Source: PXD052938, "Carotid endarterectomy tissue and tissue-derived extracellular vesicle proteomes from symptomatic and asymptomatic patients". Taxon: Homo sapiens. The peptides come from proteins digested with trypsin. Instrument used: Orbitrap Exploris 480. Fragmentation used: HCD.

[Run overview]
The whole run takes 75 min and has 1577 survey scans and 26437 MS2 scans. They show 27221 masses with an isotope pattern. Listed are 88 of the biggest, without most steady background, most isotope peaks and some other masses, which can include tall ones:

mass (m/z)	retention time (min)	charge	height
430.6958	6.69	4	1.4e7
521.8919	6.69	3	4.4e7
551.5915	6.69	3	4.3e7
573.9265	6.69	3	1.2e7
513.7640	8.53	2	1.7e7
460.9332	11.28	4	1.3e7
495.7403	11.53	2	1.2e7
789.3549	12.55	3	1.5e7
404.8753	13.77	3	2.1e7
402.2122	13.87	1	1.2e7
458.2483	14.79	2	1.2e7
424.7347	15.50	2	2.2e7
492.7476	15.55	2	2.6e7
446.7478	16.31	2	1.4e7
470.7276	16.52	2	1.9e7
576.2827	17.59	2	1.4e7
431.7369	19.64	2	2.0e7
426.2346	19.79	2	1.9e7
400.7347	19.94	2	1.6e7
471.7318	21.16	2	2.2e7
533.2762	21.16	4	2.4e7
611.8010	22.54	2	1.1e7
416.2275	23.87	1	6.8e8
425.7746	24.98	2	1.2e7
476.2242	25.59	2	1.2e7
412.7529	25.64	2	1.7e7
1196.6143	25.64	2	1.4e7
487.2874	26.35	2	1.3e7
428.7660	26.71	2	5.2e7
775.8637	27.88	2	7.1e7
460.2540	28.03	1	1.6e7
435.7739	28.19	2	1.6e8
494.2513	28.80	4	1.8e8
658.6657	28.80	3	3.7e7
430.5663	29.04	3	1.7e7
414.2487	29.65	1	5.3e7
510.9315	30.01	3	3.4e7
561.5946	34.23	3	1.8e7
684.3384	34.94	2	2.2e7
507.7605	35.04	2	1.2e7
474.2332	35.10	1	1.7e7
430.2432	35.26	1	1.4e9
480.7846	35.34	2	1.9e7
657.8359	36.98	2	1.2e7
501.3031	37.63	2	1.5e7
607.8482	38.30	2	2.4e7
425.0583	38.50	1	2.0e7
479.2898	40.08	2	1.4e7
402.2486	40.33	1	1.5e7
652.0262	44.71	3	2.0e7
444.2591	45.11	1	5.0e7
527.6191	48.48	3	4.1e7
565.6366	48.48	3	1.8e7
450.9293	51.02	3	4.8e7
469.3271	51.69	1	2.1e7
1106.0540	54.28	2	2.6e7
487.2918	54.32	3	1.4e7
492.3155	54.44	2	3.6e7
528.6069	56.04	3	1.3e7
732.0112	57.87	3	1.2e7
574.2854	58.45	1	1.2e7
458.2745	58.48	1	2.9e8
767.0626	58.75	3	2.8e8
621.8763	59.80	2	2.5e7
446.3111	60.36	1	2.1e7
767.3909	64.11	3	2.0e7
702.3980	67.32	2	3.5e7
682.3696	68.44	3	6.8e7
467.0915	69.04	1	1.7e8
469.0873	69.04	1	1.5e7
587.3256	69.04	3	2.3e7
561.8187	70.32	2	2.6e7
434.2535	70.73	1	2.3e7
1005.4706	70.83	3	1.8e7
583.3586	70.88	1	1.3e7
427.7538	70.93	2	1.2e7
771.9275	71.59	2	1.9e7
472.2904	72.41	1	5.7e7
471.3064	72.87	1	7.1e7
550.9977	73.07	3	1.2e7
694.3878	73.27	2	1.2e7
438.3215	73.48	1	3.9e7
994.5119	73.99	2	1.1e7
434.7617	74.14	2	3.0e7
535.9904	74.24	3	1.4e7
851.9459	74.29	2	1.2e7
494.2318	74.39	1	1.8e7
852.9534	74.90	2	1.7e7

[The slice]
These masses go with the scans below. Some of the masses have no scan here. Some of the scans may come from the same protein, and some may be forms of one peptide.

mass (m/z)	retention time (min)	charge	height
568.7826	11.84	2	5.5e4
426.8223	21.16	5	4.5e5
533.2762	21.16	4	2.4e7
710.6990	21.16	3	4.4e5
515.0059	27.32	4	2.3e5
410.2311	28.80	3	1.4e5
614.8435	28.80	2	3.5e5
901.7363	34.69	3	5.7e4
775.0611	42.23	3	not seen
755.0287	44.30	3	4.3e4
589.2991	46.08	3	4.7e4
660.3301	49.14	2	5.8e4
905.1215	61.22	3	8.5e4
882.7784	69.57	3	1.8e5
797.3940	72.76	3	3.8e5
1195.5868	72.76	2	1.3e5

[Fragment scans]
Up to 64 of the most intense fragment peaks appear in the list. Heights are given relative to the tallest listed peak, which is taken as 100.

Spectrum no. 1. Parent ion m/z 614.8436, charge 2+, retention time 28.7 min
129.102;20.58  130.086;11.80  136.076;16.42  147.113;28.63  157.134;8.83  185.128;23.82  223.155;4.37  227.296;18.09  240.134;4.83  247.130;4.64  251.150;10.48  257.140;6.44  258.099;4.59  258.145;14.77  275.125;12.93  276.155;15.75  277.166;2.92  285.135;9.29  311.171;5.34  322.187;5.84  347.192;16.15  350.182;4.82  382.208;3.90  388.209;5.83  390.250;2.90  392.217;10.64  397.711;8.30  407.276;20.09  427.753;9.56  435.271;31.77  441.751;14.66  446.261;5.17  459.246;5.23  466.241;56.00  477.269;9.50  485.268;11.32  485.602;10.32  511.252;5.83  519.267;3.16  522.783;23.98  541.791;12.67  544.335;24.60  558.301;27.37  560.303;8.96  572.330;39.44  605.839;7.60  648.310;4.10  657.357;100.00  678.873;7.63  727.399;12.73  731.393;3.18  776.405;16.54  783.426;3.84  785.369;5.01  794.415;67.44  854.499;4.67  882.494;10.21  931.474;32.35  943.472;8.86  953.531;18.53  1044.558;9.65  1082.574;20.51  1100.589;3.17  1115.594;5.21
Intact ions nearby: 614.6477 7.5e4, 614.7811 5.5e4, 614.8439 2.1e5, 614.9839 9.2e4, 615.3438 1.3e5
Potential peptides:
1. IAIHHPNVAEK - 99%
Labelled peaks:
y1-H2O 129.10
y1-NH3 130.09
y1 147.11
a2 157.13
b2 185.13
int(IH-CO) 223.16
int(HH-CO) 247.13
int(IH) 251.15
y2-H2O 258.15
int(HH) 275.13
y2 276.16
int(PNV) 311.17
int(AIH) 322.19
y3 347.19
int(PNVA) 382.21
int(IHH) 388.21
b7++ 392.22
y7++ 397.71
a4 407.28
b4 435.27
b8++ 441.75
y4 446.26
int(AIHH) 459.25
y8++ 466.24
b9++ 477.27
int(PNVAE) 511.25
y9++ 522.78
b10++ 541.79
a5 544.34
y10++ 558.30
y5 560.30
b5 572.33
prec-H2O++ 605.84
y6 657.36
y7-H2O 776.41
b7 783.43
y7 794.42
a8 854.50
b8 882.49
y8 931.47
b9 953.53
y9 1044.56
b10 1082.57
y10 1115.59

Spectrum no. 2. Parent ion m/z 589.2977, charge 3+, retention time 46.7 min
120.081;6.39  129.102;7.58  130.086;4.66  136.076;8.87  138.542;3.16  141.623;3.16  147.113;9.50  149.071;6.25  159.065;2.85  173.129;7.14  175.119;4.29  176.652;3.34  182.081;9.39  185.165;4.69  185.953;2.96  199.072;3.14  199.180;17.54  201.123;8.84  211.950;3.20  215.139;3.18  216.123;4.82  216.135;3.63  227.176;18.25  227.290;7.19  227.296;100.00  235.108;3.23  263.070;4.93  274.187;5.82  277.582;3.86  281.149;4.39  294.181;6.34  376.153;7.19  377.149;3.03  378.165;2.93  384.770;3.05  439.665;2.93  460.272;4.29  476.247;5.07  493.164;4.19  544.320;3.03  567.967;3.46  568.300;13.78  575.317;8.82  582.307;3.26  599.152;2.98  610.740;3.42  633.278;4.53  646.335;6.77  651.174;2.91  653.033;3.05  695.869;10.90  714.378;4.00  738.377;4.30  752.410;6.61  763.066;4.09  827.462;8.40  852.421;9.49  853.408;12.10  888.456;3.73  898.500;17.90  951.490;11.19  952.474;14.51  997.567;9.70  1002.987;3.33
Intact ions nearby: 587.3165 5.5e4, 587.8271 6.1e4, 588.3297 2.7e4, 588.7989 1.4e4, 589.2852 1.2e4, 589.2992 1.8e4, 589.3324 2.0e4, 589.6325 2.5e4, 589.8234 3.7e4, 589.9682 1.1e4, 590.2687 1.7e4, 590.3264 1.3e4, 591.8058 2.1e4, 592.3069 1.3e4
Potential peptides:
1. M[Oxidation]DLVQEDQRDLIFK - 90%
Labelled peaks:
immonium F 120.08
y1-H2O 129.10
y1-NH3 130.09
y1 147.11
b2-CH4SO 199.07
b2 263.07
y2 294.18
b3 376.15
y7++ 460.27
prec-CH4SO+++ 567.97
y9++ 582.31
y10++ 646.34
y11++ 695.87
y12++ 752.41

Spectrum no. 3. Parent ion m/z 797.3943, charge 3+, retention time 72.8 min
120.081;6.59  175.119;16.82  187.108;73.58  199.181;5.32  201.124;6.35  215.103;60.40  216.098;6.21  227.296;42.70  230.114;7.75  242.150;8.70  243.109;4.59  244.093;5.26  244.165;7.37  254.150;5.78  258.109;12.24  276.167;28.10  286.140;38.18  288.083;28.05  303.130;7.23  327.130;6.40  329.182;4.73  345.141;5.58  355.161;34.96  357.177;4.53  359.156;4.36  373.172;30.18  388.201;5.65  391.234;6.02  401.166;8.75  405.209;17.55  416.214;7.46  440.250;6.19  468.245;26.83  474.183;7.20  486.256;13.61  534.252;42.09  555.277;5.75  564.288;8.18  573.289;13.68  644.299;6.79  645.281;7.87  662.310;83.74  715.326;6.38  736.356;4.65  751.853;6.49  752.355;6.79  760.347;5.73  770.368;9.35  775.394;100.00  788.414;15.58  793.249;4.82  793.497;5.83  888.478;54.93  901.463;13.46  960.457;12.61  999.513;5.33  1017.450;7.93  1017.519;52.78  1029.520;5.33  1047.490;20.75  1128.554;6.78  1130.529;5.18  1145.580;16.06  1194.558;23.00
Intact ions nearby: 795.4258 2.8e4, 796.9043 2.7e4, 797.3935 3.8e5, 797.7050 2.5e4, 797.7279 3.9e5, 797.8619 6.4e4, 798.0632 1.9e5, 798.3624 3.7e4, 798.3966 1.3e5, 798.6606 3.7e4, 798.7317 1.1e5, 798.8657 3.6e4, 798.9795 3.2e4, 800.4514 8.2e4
Potential peptides:
1. DVASLSSQLQDTQELLQEETR - 99%
Labelled peaks:
y1 175.12
a2 187.11
int(SL) 201.12
b2 215.10
int(SQ) 216.10
int(TQ) 230.11
int(QL) 242.15
int(QD) 244.09
int(QE) 258.11
y2 276.17
b3 286.14
int(SSQ) 303.13
int(QDT-H2O) 327.13
int(SQL) 329.18
int(QDT) 345.14
b4-H2O 355.16
int(LQD) 357.18
int(TQE) 359.16
b4 373.17
y6++ 388.20
y3 405.21
int(LSSQ) 416.21
b5-H2O 468.25
int(DTQE) 474.18
b5 486.26
y4 534.25
b6-H2O 555.28
y9-H2O++ 564.29
b6 573.29
y5-H2O 644.30
y5-NH3 645.28
y5 662.31
y12-H2O++ 736.36
b8-H2O 770.37
y6 775.39
y7 888.48
b9 901.46
y8-H2O 999.51
y8 1017.52
b10 1029.52
y9-NH3 1128.55
y9 1145.58

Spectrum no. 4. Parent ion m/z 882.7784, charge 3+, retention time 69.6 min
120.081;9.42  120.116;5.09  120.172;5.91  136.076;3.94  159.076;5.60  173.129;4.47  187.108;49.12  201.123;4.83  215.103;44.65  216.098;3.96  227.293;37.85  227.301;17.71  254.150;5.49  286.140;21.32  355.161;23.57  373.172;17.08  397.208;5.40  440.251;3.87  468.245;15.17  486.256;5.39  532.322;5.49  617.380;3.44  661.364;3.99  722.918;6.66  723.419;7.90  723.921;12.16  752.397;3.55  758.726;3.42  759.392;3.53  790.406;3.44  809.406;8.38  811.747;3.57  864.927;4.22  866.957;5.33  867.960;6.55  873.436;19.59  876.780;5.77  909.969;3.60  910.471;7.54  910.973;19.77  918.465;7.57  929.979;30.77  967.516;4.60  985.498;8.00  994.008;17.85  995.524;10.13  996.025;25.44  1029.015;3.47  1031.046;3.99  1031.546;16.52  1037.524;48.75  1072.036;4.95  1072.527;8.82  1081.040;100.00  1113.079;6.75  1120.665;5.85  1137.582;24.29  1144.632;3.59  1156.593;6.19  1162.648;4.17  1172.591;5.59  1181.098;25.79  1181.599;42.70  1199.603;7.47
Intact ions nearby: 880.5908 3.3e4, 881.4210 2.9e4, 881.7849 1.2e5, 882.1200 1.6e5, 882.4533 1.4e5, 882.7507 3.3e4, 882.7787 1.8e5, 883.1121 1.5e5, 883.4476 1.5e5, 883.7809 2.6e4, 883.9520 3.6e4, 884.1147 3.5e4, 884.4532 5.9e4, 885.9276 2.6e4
Relative to scan 3, this peptide measures about 256.15 Da heavier. Shared peaks include scan 3's b2, b3, b4 and b5. Shifted by that mass: that scan's y2 to 532.32 (y4 here), y3 to 661.36 (y5 here), y4 to 790.41 (y6 here), y5 to 918.47 (y7 here), y6 to 1031.55 (y8 here).
Potential peptides:
1. DVASLSSQLQDTQELLQEETRQK - 99%
Labelled peaks:
int(AS) 159.08
int(SL-CO) 173.13
a2 187.11
int(SL) 201.12
b2 215.10
int(SQ) 216.10
b3 286.14
b4-H2O 355.16
b4 373.17
b5-H2O 468.25
b5 486.26
y4 532.32
y5 661.36
y6 790.41
y13++ 809.41
y14-NH3++ 864.93
y14++ 873.44
prec-H2O+++ 876.78
y7 918.47
y15++ 929.98
y16-NH3++ 985.50
y16++ 994.01
y17-NH3++ 1029.02
y8 1031.55
y17++ 1037.52
y18-H2O++ 1072.04
y18-NH3++ 1072.53
y18++ 1081.04
y19++ 1137.58
y9 1144.63
y20-NH3++ 1172.59
y20++ 1181.10
y20++ iso1 1181.60

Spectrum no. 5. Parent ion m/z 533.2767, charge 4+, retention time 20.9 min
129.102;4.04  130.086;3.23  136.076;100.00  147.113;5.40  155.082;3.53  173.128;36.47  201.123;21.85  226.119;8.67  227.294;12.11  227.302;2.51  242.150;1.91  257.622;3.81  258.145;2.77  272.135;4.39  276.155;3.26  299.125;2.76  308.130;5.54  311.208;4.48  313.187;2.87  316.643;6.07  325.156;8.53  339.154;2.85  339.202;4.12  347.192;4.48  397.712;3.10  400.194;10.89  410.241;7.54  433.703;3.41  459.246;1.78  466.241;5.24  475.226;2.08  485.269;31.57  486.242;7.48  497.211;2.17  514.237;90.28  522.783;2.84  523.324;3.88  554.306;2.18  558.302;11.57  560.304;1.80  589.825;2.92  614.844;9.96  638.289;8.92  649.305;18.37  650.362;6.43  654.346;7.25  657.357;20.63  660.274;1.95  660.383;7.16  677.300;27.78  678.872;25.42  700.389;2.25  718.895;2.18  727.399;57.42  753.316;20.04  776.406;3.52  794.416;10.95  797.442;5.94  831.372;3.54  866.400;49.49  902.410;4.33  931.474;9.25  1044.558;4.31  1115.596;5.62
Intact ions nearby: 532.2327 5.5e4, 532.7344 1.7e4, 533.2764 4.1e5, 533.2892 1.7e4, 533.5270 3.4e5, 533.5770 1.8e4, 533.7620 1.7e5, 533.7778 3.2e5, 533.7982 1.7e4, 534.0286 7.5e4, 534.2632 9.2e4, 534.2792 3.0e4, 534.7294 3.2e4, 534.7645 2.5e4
Compared with scan 1, this peptide measures about 901.41 Da heavier. Shared peaks include that scan's y7, y7++, y8, y8++, y9, y9++, y10 and y10++.
Potential peptides:
1. RDQNYPGAIAIHHPNVAEK - 99%
Labelled peaks:
y1-H2O 129.10
y1-NH3 130.09
immonium Y 136.08
y1 147.11
int(PG) 155.08
int(PGA) 226.12
int(GAI) 242.15
b4++ 257.62
y2-H2O 258.15
b2 272.14
y2 276.16
int(GAIA) 313.19
b5++ 339.15
int(PGAI) 339.20
y3 347.19
y7++ 397.71
b3 400.19
int(PGAIA) 410.24
int(AIHH) 459.25
y8++ 466.24
y14+++ 485.27
a4 486.24
b4-NH3 497.21
b4 514.24
y9++ 522.78
int(PGAIAI) 523.32
y10++ 558.30
y5 560.30
y11++ 614.84
a5 649.31
y12++ 650.36
y6 657.36
b5-NH3 660.27
b5 677.30
y13++ 678.87
y14++ 727.40
y7-H2O 776.41
y7 794.42
b7 831.37
b8 902.41
y8 931.47
y9 1044.56
y10 1115.60
Likely interfering peptide: TVIDYNGER (2+, m/z 533.76): b2 201.12, y4 475.23, y5 638.29, y6 753.32, y7 866.40

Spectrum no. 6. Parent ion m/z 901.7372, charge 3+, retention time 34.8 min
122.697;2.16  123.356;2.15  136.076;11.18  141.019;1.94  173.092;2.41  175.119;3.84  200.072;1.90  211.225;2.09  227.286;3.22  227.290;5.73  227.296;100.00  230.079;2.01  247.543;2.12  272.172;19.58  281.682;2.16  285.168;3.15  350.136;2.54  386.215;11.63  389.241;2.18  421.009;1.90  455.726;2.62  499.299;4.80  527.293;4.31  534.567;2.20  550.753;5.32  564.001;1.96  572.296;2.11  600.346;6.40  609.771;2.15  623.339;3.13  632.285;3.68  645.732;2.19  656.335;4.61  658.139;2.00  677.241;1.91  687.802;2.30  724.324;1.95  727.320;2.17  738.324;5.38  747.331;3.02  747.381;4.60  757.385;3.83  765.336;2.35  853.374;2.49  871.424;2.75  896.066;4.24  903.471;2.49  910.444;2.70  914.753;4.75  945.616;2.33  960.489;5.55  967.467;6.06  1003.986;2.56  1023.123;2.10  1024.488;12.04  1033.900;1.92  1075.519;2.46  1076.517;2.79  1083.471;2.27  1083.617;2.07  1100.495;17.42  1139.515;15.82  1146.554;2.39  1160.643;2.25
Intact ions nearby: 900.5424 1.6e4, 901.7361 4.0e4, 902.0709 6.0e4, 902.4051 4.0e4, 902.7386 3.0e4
Potential peptides:
1. RQLEETNNDYETADGGYM[Oxidation]TLNPR - 99%
Labelled peaks:
immonium Y 136.08
int(TA) 173.09
y1 175.12
int(ND) 230.08
y2 272.17
b2 285.17
y3 386.22
y7++ 455.73
y4 499.30
b4 527.29
b9++ 550.75
y5 600.35
b10++ 632.29
b5 656.34
b11-H2O++ 687.80
b12-H2O++ 738.32
b12++ 747.33
y6 747.38
b6 757.39
b7 871.42
prec-NH3+++ 896.07
y8-CH4SO 903.47
y7 910.44
y9-CH4SO 960.49
y8 967.47
y9 1024.49
y10-CH4SO 1075.52
y10-CH4SO iso1 1076.52
b9-NH3 1083.47
b9 1100.50
y10 1139.52
y11-CH4SO 1146.55

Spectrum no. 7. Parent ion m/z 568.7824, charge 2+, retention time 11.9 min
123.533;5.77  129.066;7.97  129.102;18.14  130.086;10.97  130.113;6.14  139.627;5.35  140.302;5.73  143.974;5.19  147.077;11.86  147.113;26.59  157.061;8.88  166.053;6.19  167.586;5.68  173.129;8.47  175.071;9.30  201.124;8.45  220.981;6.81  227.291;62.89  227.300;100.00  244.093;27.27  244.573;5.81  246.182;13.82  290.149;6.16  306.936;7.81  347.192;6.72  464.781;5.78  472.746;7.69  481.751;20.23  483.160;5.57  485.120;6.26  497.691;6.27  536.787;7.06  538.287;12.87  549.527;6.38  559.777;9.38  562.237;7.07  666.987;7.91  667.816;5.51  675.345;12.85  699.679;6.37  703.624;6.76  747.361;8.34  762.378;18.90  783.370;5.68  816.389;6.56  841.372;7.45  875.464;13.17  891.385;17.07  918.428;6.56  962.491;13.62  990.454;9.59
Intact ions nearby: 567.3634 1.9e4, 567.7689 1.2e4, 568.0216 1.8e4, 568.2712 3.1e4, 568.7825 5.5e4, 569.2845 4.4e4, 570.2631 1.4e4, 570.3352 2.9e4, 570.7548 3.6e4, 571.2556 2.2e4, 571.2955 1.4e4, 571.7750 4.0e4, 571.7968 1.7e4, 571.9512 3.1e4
Potential peptides:
1. SSSLSHYEVK - 99%
Labelled peaks:
y1-H2O 129.10
y1-NH3 130.09
a2 147.08
y1 147.11
b2-H2O 157.06
b2 175.07
b3-H2O 244.09
y2 246.18
y8-H2O++ 472.75
y8++ 481.75
y4 538.29
prec-H2O++ 559.78
y5 675.35
y6 762.38
y7 875.46
b8 891.39
y8 962.49
b9 990.45

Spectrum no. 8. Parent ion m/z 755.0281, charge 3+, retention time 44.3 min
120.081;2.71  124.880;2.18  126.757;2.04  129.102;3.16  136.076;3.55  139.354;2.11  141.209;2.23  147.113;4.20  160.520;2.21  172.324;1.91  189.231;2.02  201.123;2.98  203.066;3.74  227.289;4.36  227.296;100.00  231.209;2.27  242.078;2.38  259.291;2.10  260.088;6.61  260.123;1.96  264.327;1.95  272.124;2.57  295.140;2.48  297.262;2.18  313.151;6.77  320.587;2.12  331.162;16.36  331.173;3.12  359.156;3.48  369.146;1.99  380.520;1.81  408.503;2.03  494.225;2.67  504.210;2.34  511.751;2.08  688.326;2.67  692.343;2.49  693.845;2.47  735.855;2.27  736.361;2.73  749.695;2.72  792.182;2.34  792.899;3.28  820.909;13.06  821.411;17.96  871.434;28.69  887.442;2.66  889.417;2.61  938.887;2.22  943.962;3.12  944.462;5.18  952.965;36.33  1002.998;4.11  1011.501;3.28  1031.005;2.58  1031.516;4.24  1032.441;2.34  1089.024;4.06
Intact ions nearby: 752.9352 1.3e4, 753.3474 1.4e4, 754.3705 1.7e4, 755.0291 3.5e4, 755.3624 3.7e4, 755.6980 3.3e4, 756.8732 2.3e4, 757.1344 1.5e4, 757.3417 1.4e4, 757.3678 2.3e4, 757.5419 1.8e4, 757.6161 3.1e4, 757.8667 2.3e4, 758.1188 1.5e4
Potential peptides:
1. SDGVYTGLSTRN[Deamidated]QETYETLK - 85%
2. none of these - 15%
Labelled peaks:
y1-H2O 129.10
immonium Y 136.08
y1 147.11
b2 203.07
b3-H2O 242.08
b3 260.09
int(DGV) 272.12
a4 331.16
b4 359.16
b5-H2O 504.21
y11++ 692.34
y12++ 735.86
y12++ iso1 736.36
y14++ 820.91
y14++ iso1 821.41
y15++ 871.43
y16-H2O++ 943.96
y16-H2O++ iso1 944.46
y16++ 952.97
y8 1011.50
y18++ 1031.01
y18++ iso1 1031.52

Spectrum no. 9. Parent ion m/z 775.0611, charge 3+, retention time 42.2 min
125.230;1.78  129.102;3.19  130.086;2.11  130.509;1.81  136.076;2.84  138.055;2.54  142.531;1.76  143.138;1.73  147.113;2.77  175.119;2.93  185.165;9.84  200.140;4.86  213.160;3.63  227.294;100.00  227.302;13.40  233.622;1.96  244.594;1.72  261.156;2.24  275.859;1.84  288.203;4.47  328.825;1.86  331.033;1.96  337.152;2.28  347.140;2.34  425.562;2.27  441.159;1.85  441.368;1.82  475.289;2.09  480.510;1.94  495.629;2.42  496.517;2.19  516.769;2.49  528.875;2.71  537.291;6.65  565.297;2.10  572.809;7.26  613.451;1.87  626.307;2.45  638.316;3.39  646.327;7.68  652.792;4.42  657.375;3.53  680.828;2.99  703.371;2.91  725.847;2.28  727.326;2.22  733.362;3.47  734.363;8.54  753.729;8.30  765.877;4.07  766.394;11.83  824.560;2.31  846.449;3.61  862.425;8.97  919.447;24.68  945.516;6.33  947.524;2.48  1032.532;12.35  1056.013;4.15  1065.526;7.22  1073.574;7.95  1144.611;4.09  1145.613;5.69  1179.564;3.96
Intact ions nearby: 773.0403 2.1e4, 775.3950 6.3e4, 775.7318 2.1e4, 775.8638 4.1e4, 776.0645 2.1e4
Potential peptides:
1. LVQYRGEVQAM[Oxidation]LGQSTEELR - 99%
Labelled peaks:
immonium Y 136.08
y1 175.12
a2 185.17
b2 213.16
y2 288.20
int(QAM[Oxidation]) 347.14
y9++ 516.77
b9++ 537.29
b10++ 572.81
b11++ 646.33
y12-H2O++ 680.83
y6 734.36
prec-CH4SO+++ 753.73
b7 846.45
y7 862.43
y8 919.45
b8 945.52
y9 1032.53
y18++ 1056.01
b9 1073.57
b10 1144.61
b10 iso1 1145.61
y10 1179.56

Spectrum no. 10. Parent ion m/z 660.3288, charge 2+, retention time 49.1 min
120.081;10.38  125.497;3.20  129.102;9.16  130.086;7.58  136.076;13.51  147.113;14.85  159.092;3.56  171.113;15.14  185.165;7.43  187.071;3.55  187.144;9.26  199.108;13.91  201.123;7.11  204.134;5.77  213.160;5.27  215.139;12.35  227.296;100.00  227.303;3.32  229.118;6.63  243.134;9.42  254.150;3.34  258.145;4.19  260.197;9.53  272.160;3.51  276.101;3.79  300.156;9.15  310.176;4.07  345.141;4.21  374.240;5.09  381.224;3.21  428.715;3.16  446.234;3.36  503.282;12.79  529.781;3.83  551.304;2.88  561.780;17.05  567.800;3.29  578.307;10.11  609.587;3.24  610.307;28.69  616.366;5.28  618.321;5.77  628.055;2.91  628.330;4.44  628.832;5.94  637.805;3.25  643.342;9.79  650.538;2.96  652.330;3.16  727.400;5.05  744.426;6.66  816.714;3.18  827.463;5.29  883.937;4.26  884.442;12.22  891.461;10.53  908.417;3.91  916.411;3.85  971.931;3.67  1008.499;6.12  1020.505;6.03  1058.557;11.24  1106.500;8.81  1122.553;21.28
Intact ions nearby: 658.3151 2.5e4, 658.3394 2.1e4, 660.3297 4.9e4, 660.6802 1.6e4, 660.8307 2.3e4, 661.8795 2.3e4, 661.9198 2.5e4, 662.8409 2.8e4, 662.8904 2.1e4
Potential peptides:
1. ADLEM[Oxidation]QIENLK - 99%
Labelled peaks:
y1-H2O 129.10
y1-NH3 130.09
y1 147.11
b2 187.07
y2 260.20
a3 272.16
b3 300.16
y3 374.24
y7++ 446.23
y4 503.28
y5 616.37
prec-CH4SO++ 628.33
prec-CH4SO++ iso1 628.83
y6-NH3 727.40
y6 744.43
y7-CH4SO 827.46
y7 891.46
y8 1020.51

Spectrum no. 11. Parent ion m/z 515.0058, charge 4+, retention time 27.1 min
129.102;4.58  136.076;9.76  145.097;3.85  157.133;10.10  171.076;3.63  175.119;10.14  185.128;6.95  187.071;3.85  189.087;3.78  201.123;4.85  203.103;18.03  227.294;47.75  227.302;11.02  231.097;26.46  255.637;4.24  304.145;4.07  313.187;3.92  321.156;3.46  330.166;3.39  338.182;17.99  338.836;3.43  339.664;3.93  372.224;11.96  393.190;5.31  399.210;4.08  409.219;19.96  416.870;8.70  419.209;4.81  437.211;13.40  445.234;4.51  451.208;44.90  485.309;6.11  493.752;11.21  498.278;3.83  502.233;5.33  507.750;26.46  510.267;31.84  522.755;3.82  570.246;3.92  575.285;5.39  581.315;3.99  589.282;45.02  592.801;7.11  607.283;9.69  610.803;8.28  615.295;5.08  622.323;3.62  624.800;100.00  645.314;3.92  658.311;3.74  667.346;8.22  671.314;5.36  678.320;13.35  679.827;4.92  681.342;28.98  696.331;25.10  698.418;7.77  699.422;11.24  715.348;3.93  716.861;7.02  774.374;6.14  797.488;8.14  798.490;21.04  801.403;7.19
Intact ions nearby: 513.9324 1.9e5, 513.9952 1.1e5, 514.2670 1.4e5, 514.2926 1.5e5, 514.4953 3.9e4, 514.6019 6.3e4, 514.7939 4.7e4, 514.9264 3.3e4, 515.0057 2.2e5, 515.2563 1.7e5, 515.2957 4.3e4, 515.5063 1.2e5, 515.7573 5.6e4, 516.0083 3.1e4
Potential peptides:
1. RHEM[Oxidation]PPHIYAIADTAYR - 99%
Labelled peaks:
immonium Y 136.08
int(AI-CO) 157.13
y1 175.12
int(AI) 185.13
int(AD) 187.07
b3-H2O++ 203.10
y4++ 255.64
y5-H2O++ 304.15
y2-NH3 321.16
y2 338.18
b8+++ 338.84
y6-H2O++ 339.66
b9+++ 393.19
y3 409.22
b10+++ 416.87
b7++ 451.21
b8++ 507.75
y4 510.27
b4 570.25
b9++ 589.28
y5-H2O 607.28
b10++ 624.80
y6-H2O 678.32
b11++ 681.34
y6 696.33
b12++ 716.86
b13++ 774.37
Likely interfering peptide: TEVNVLPGAK (2+, m/z 514.29): b2 231.10, b3 330.17, y4 372.22, y5 485.31, y7 698.42, y8 797.49

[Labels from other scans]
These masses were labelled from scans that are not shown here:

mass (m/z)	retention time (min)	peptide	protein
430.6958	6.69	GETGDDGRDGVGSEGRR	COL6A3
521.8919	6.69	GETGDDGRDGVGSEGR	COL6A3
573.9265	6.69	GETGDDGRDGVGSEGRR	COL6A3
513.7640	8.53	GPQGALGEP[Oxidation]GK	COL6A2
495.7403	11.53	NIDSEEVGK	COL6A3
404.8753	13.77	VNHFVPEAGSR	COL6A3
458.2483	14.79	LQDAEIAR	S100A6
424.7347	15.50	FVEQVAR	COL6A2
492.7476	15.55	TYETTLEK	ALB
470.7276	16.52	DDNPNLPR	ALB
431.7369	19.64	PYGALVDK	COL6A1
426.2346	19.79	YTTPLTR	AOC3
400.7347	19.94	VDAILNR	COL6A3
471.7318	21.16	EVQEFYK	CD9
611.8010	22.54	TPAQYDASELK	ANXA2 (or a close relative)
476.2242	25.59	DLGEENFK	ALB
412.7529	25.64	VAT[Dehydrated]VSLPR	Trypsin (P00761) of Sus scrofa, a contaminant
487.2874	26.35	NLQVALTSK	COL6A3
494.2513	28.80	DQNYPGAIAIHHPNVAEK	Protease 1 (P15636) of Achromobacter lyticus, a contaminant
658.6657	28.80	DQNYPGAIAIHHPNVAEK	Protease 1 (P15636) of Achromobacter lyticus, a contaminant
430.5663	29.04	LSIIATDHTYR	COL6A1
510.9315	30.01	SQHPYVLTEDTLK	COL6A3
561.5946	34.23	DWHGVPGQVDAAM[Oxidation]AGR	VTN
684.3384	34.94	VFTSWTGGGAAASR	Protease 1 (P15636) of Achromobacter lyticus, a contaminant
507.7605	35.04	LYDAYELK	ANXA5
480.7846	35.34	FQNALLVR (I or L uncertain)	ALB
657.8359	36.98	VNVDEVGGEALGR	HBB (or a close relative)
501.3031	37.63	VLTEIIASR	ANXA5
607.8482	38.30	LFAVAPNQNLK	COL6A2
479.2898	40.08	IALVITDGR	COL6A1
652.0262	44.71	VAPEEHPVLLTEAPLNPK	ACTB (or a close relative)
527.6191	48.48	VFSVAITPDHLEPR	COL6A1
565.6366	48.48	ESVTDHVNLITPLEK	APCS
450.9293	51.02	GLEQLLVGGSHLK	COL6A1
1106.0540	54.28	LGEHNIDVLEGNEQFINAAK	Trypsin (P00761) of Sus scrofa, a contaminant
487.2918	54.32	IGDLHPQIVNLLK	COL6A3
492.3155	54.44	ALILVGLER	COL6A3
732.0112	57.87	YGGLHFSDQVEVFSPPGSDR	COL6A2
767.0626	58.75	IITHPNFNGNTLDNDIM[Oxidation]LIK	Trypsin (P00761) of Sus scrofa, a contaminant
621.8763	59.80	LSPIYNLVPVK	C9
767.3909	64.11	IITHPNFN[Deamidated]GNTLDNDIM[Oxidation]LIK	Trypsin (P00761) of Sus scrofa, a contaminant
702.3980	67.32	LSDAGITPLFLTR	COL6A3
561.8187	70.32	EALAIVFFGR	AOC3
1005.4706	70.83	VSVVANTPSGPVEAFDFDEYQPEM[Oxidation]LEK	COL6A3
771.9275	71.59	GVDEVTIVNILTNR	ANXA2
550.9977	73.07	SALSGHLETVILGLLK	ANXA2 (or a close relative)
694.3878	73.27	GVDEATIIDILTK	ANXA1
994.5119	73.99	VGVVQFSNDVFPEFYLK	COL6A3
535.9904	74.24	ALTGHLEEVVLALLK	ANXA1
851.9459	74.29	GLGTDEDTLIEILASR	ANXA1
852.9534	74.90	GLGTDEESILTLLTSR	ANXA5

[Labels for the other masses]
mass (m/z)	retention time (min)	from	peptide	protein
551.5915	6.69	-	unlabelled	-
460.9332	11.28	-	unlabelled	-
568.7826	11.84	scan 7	SSSLSHYEVK	ITGA11
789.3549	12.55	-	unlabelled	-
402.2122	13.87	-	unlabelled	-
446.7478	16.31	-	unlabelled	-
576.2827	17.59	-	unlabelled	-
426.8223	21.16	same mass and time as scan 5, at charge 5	RDQNYPGAIAIHHPNVAEK	Protease 1 (P15636) of Achromobacter lyticus, a contaminant
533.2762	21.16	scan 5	RDQNYPGAIAIHHPNVAEK	Protease 1 (P15636) of Achromobacter lyticus, a contaminant
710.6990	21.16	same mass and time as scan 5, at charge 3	RDQNYPGAIAIHHPNVAEK	Protease 1 (P15636) of Achromobacter lyticus, a contaminant
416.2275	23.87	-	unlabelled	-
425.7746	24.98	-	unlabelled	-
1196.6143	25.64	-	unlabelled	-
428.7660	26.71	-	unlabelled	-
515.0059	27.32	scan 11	RHEM[Oxidation]PPHIYAIADTAYR	MYH11
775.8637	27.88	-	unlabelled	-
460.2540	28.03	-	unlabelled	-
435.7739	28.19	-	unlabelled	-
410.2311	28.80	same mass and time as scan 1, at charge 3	IAIHHPNVAEK	Protease 1 (P15636) of Achromobacter lyticus, a contaminant
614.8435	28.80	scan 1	IAIHHPNVAEK	Protease 1 (P15636) of Achromobacter lyticus, a contaminant
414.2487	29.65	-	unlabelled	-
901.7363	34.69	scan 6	RQLEETNNDYETADGGYM[Oxidation]TLNPR	FCGR2A
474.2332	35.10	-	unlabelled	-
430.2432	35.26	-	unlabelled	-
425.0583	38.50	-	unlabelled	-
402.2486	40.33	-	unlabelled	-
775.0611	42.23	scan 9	LVQYRGEVQAM[Oxidation]LGQSTEELR	APOE
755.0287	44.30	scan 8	SDGVYTGLSTRN[Deamidated]QETYETLK	FCER1G
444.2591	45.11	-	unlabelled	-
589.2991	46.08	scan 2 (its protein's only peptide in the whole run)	M[Oxidation]DLVQEDQRDLIFK	RRAGA (or a close relative) (rests on one peptide)
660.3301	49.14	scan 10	ADLEM[Oxidation]QIENLK	KRT17 (or a close relative)
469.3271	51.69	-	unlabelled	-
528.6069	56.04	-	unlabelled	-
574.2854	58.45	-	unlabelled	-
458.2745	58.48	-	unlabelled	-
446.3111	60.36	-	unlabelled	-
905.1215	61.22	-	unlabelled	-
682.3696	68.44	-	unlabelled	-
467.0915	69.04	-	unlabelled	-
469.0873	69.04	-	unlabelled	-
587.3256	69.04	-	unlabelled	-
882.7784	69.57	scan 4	DVASLSSQLQDTQELLQEETRQK	MYH11
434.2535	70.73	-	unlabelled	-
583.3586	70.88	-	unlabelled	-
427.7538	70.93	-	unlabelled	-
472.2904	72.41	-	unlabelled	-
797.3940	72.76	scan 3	DVASLSSQLQDTQELLQEETR	MYH11
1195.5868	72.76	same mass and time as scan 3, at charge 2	DVASLSSQLQDTQELLQEETR	MYH11
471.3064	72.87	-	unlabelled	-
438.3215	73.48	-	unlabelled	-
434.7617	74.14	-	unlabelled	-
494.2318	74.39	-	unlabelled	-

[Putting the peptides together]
- Scans 1 and 5: 2 peptides of Protease 1 (P15636, Achromobacter lyticus), a common contaminant. These scans cover residues 342-360 of its 653 residues.
- Scans 3, 4 and 11: 3 peptides of Myosin-11 (MYH11, P35749). These scans cover residues 147-163 and 1309-1331 of its 1972 residues.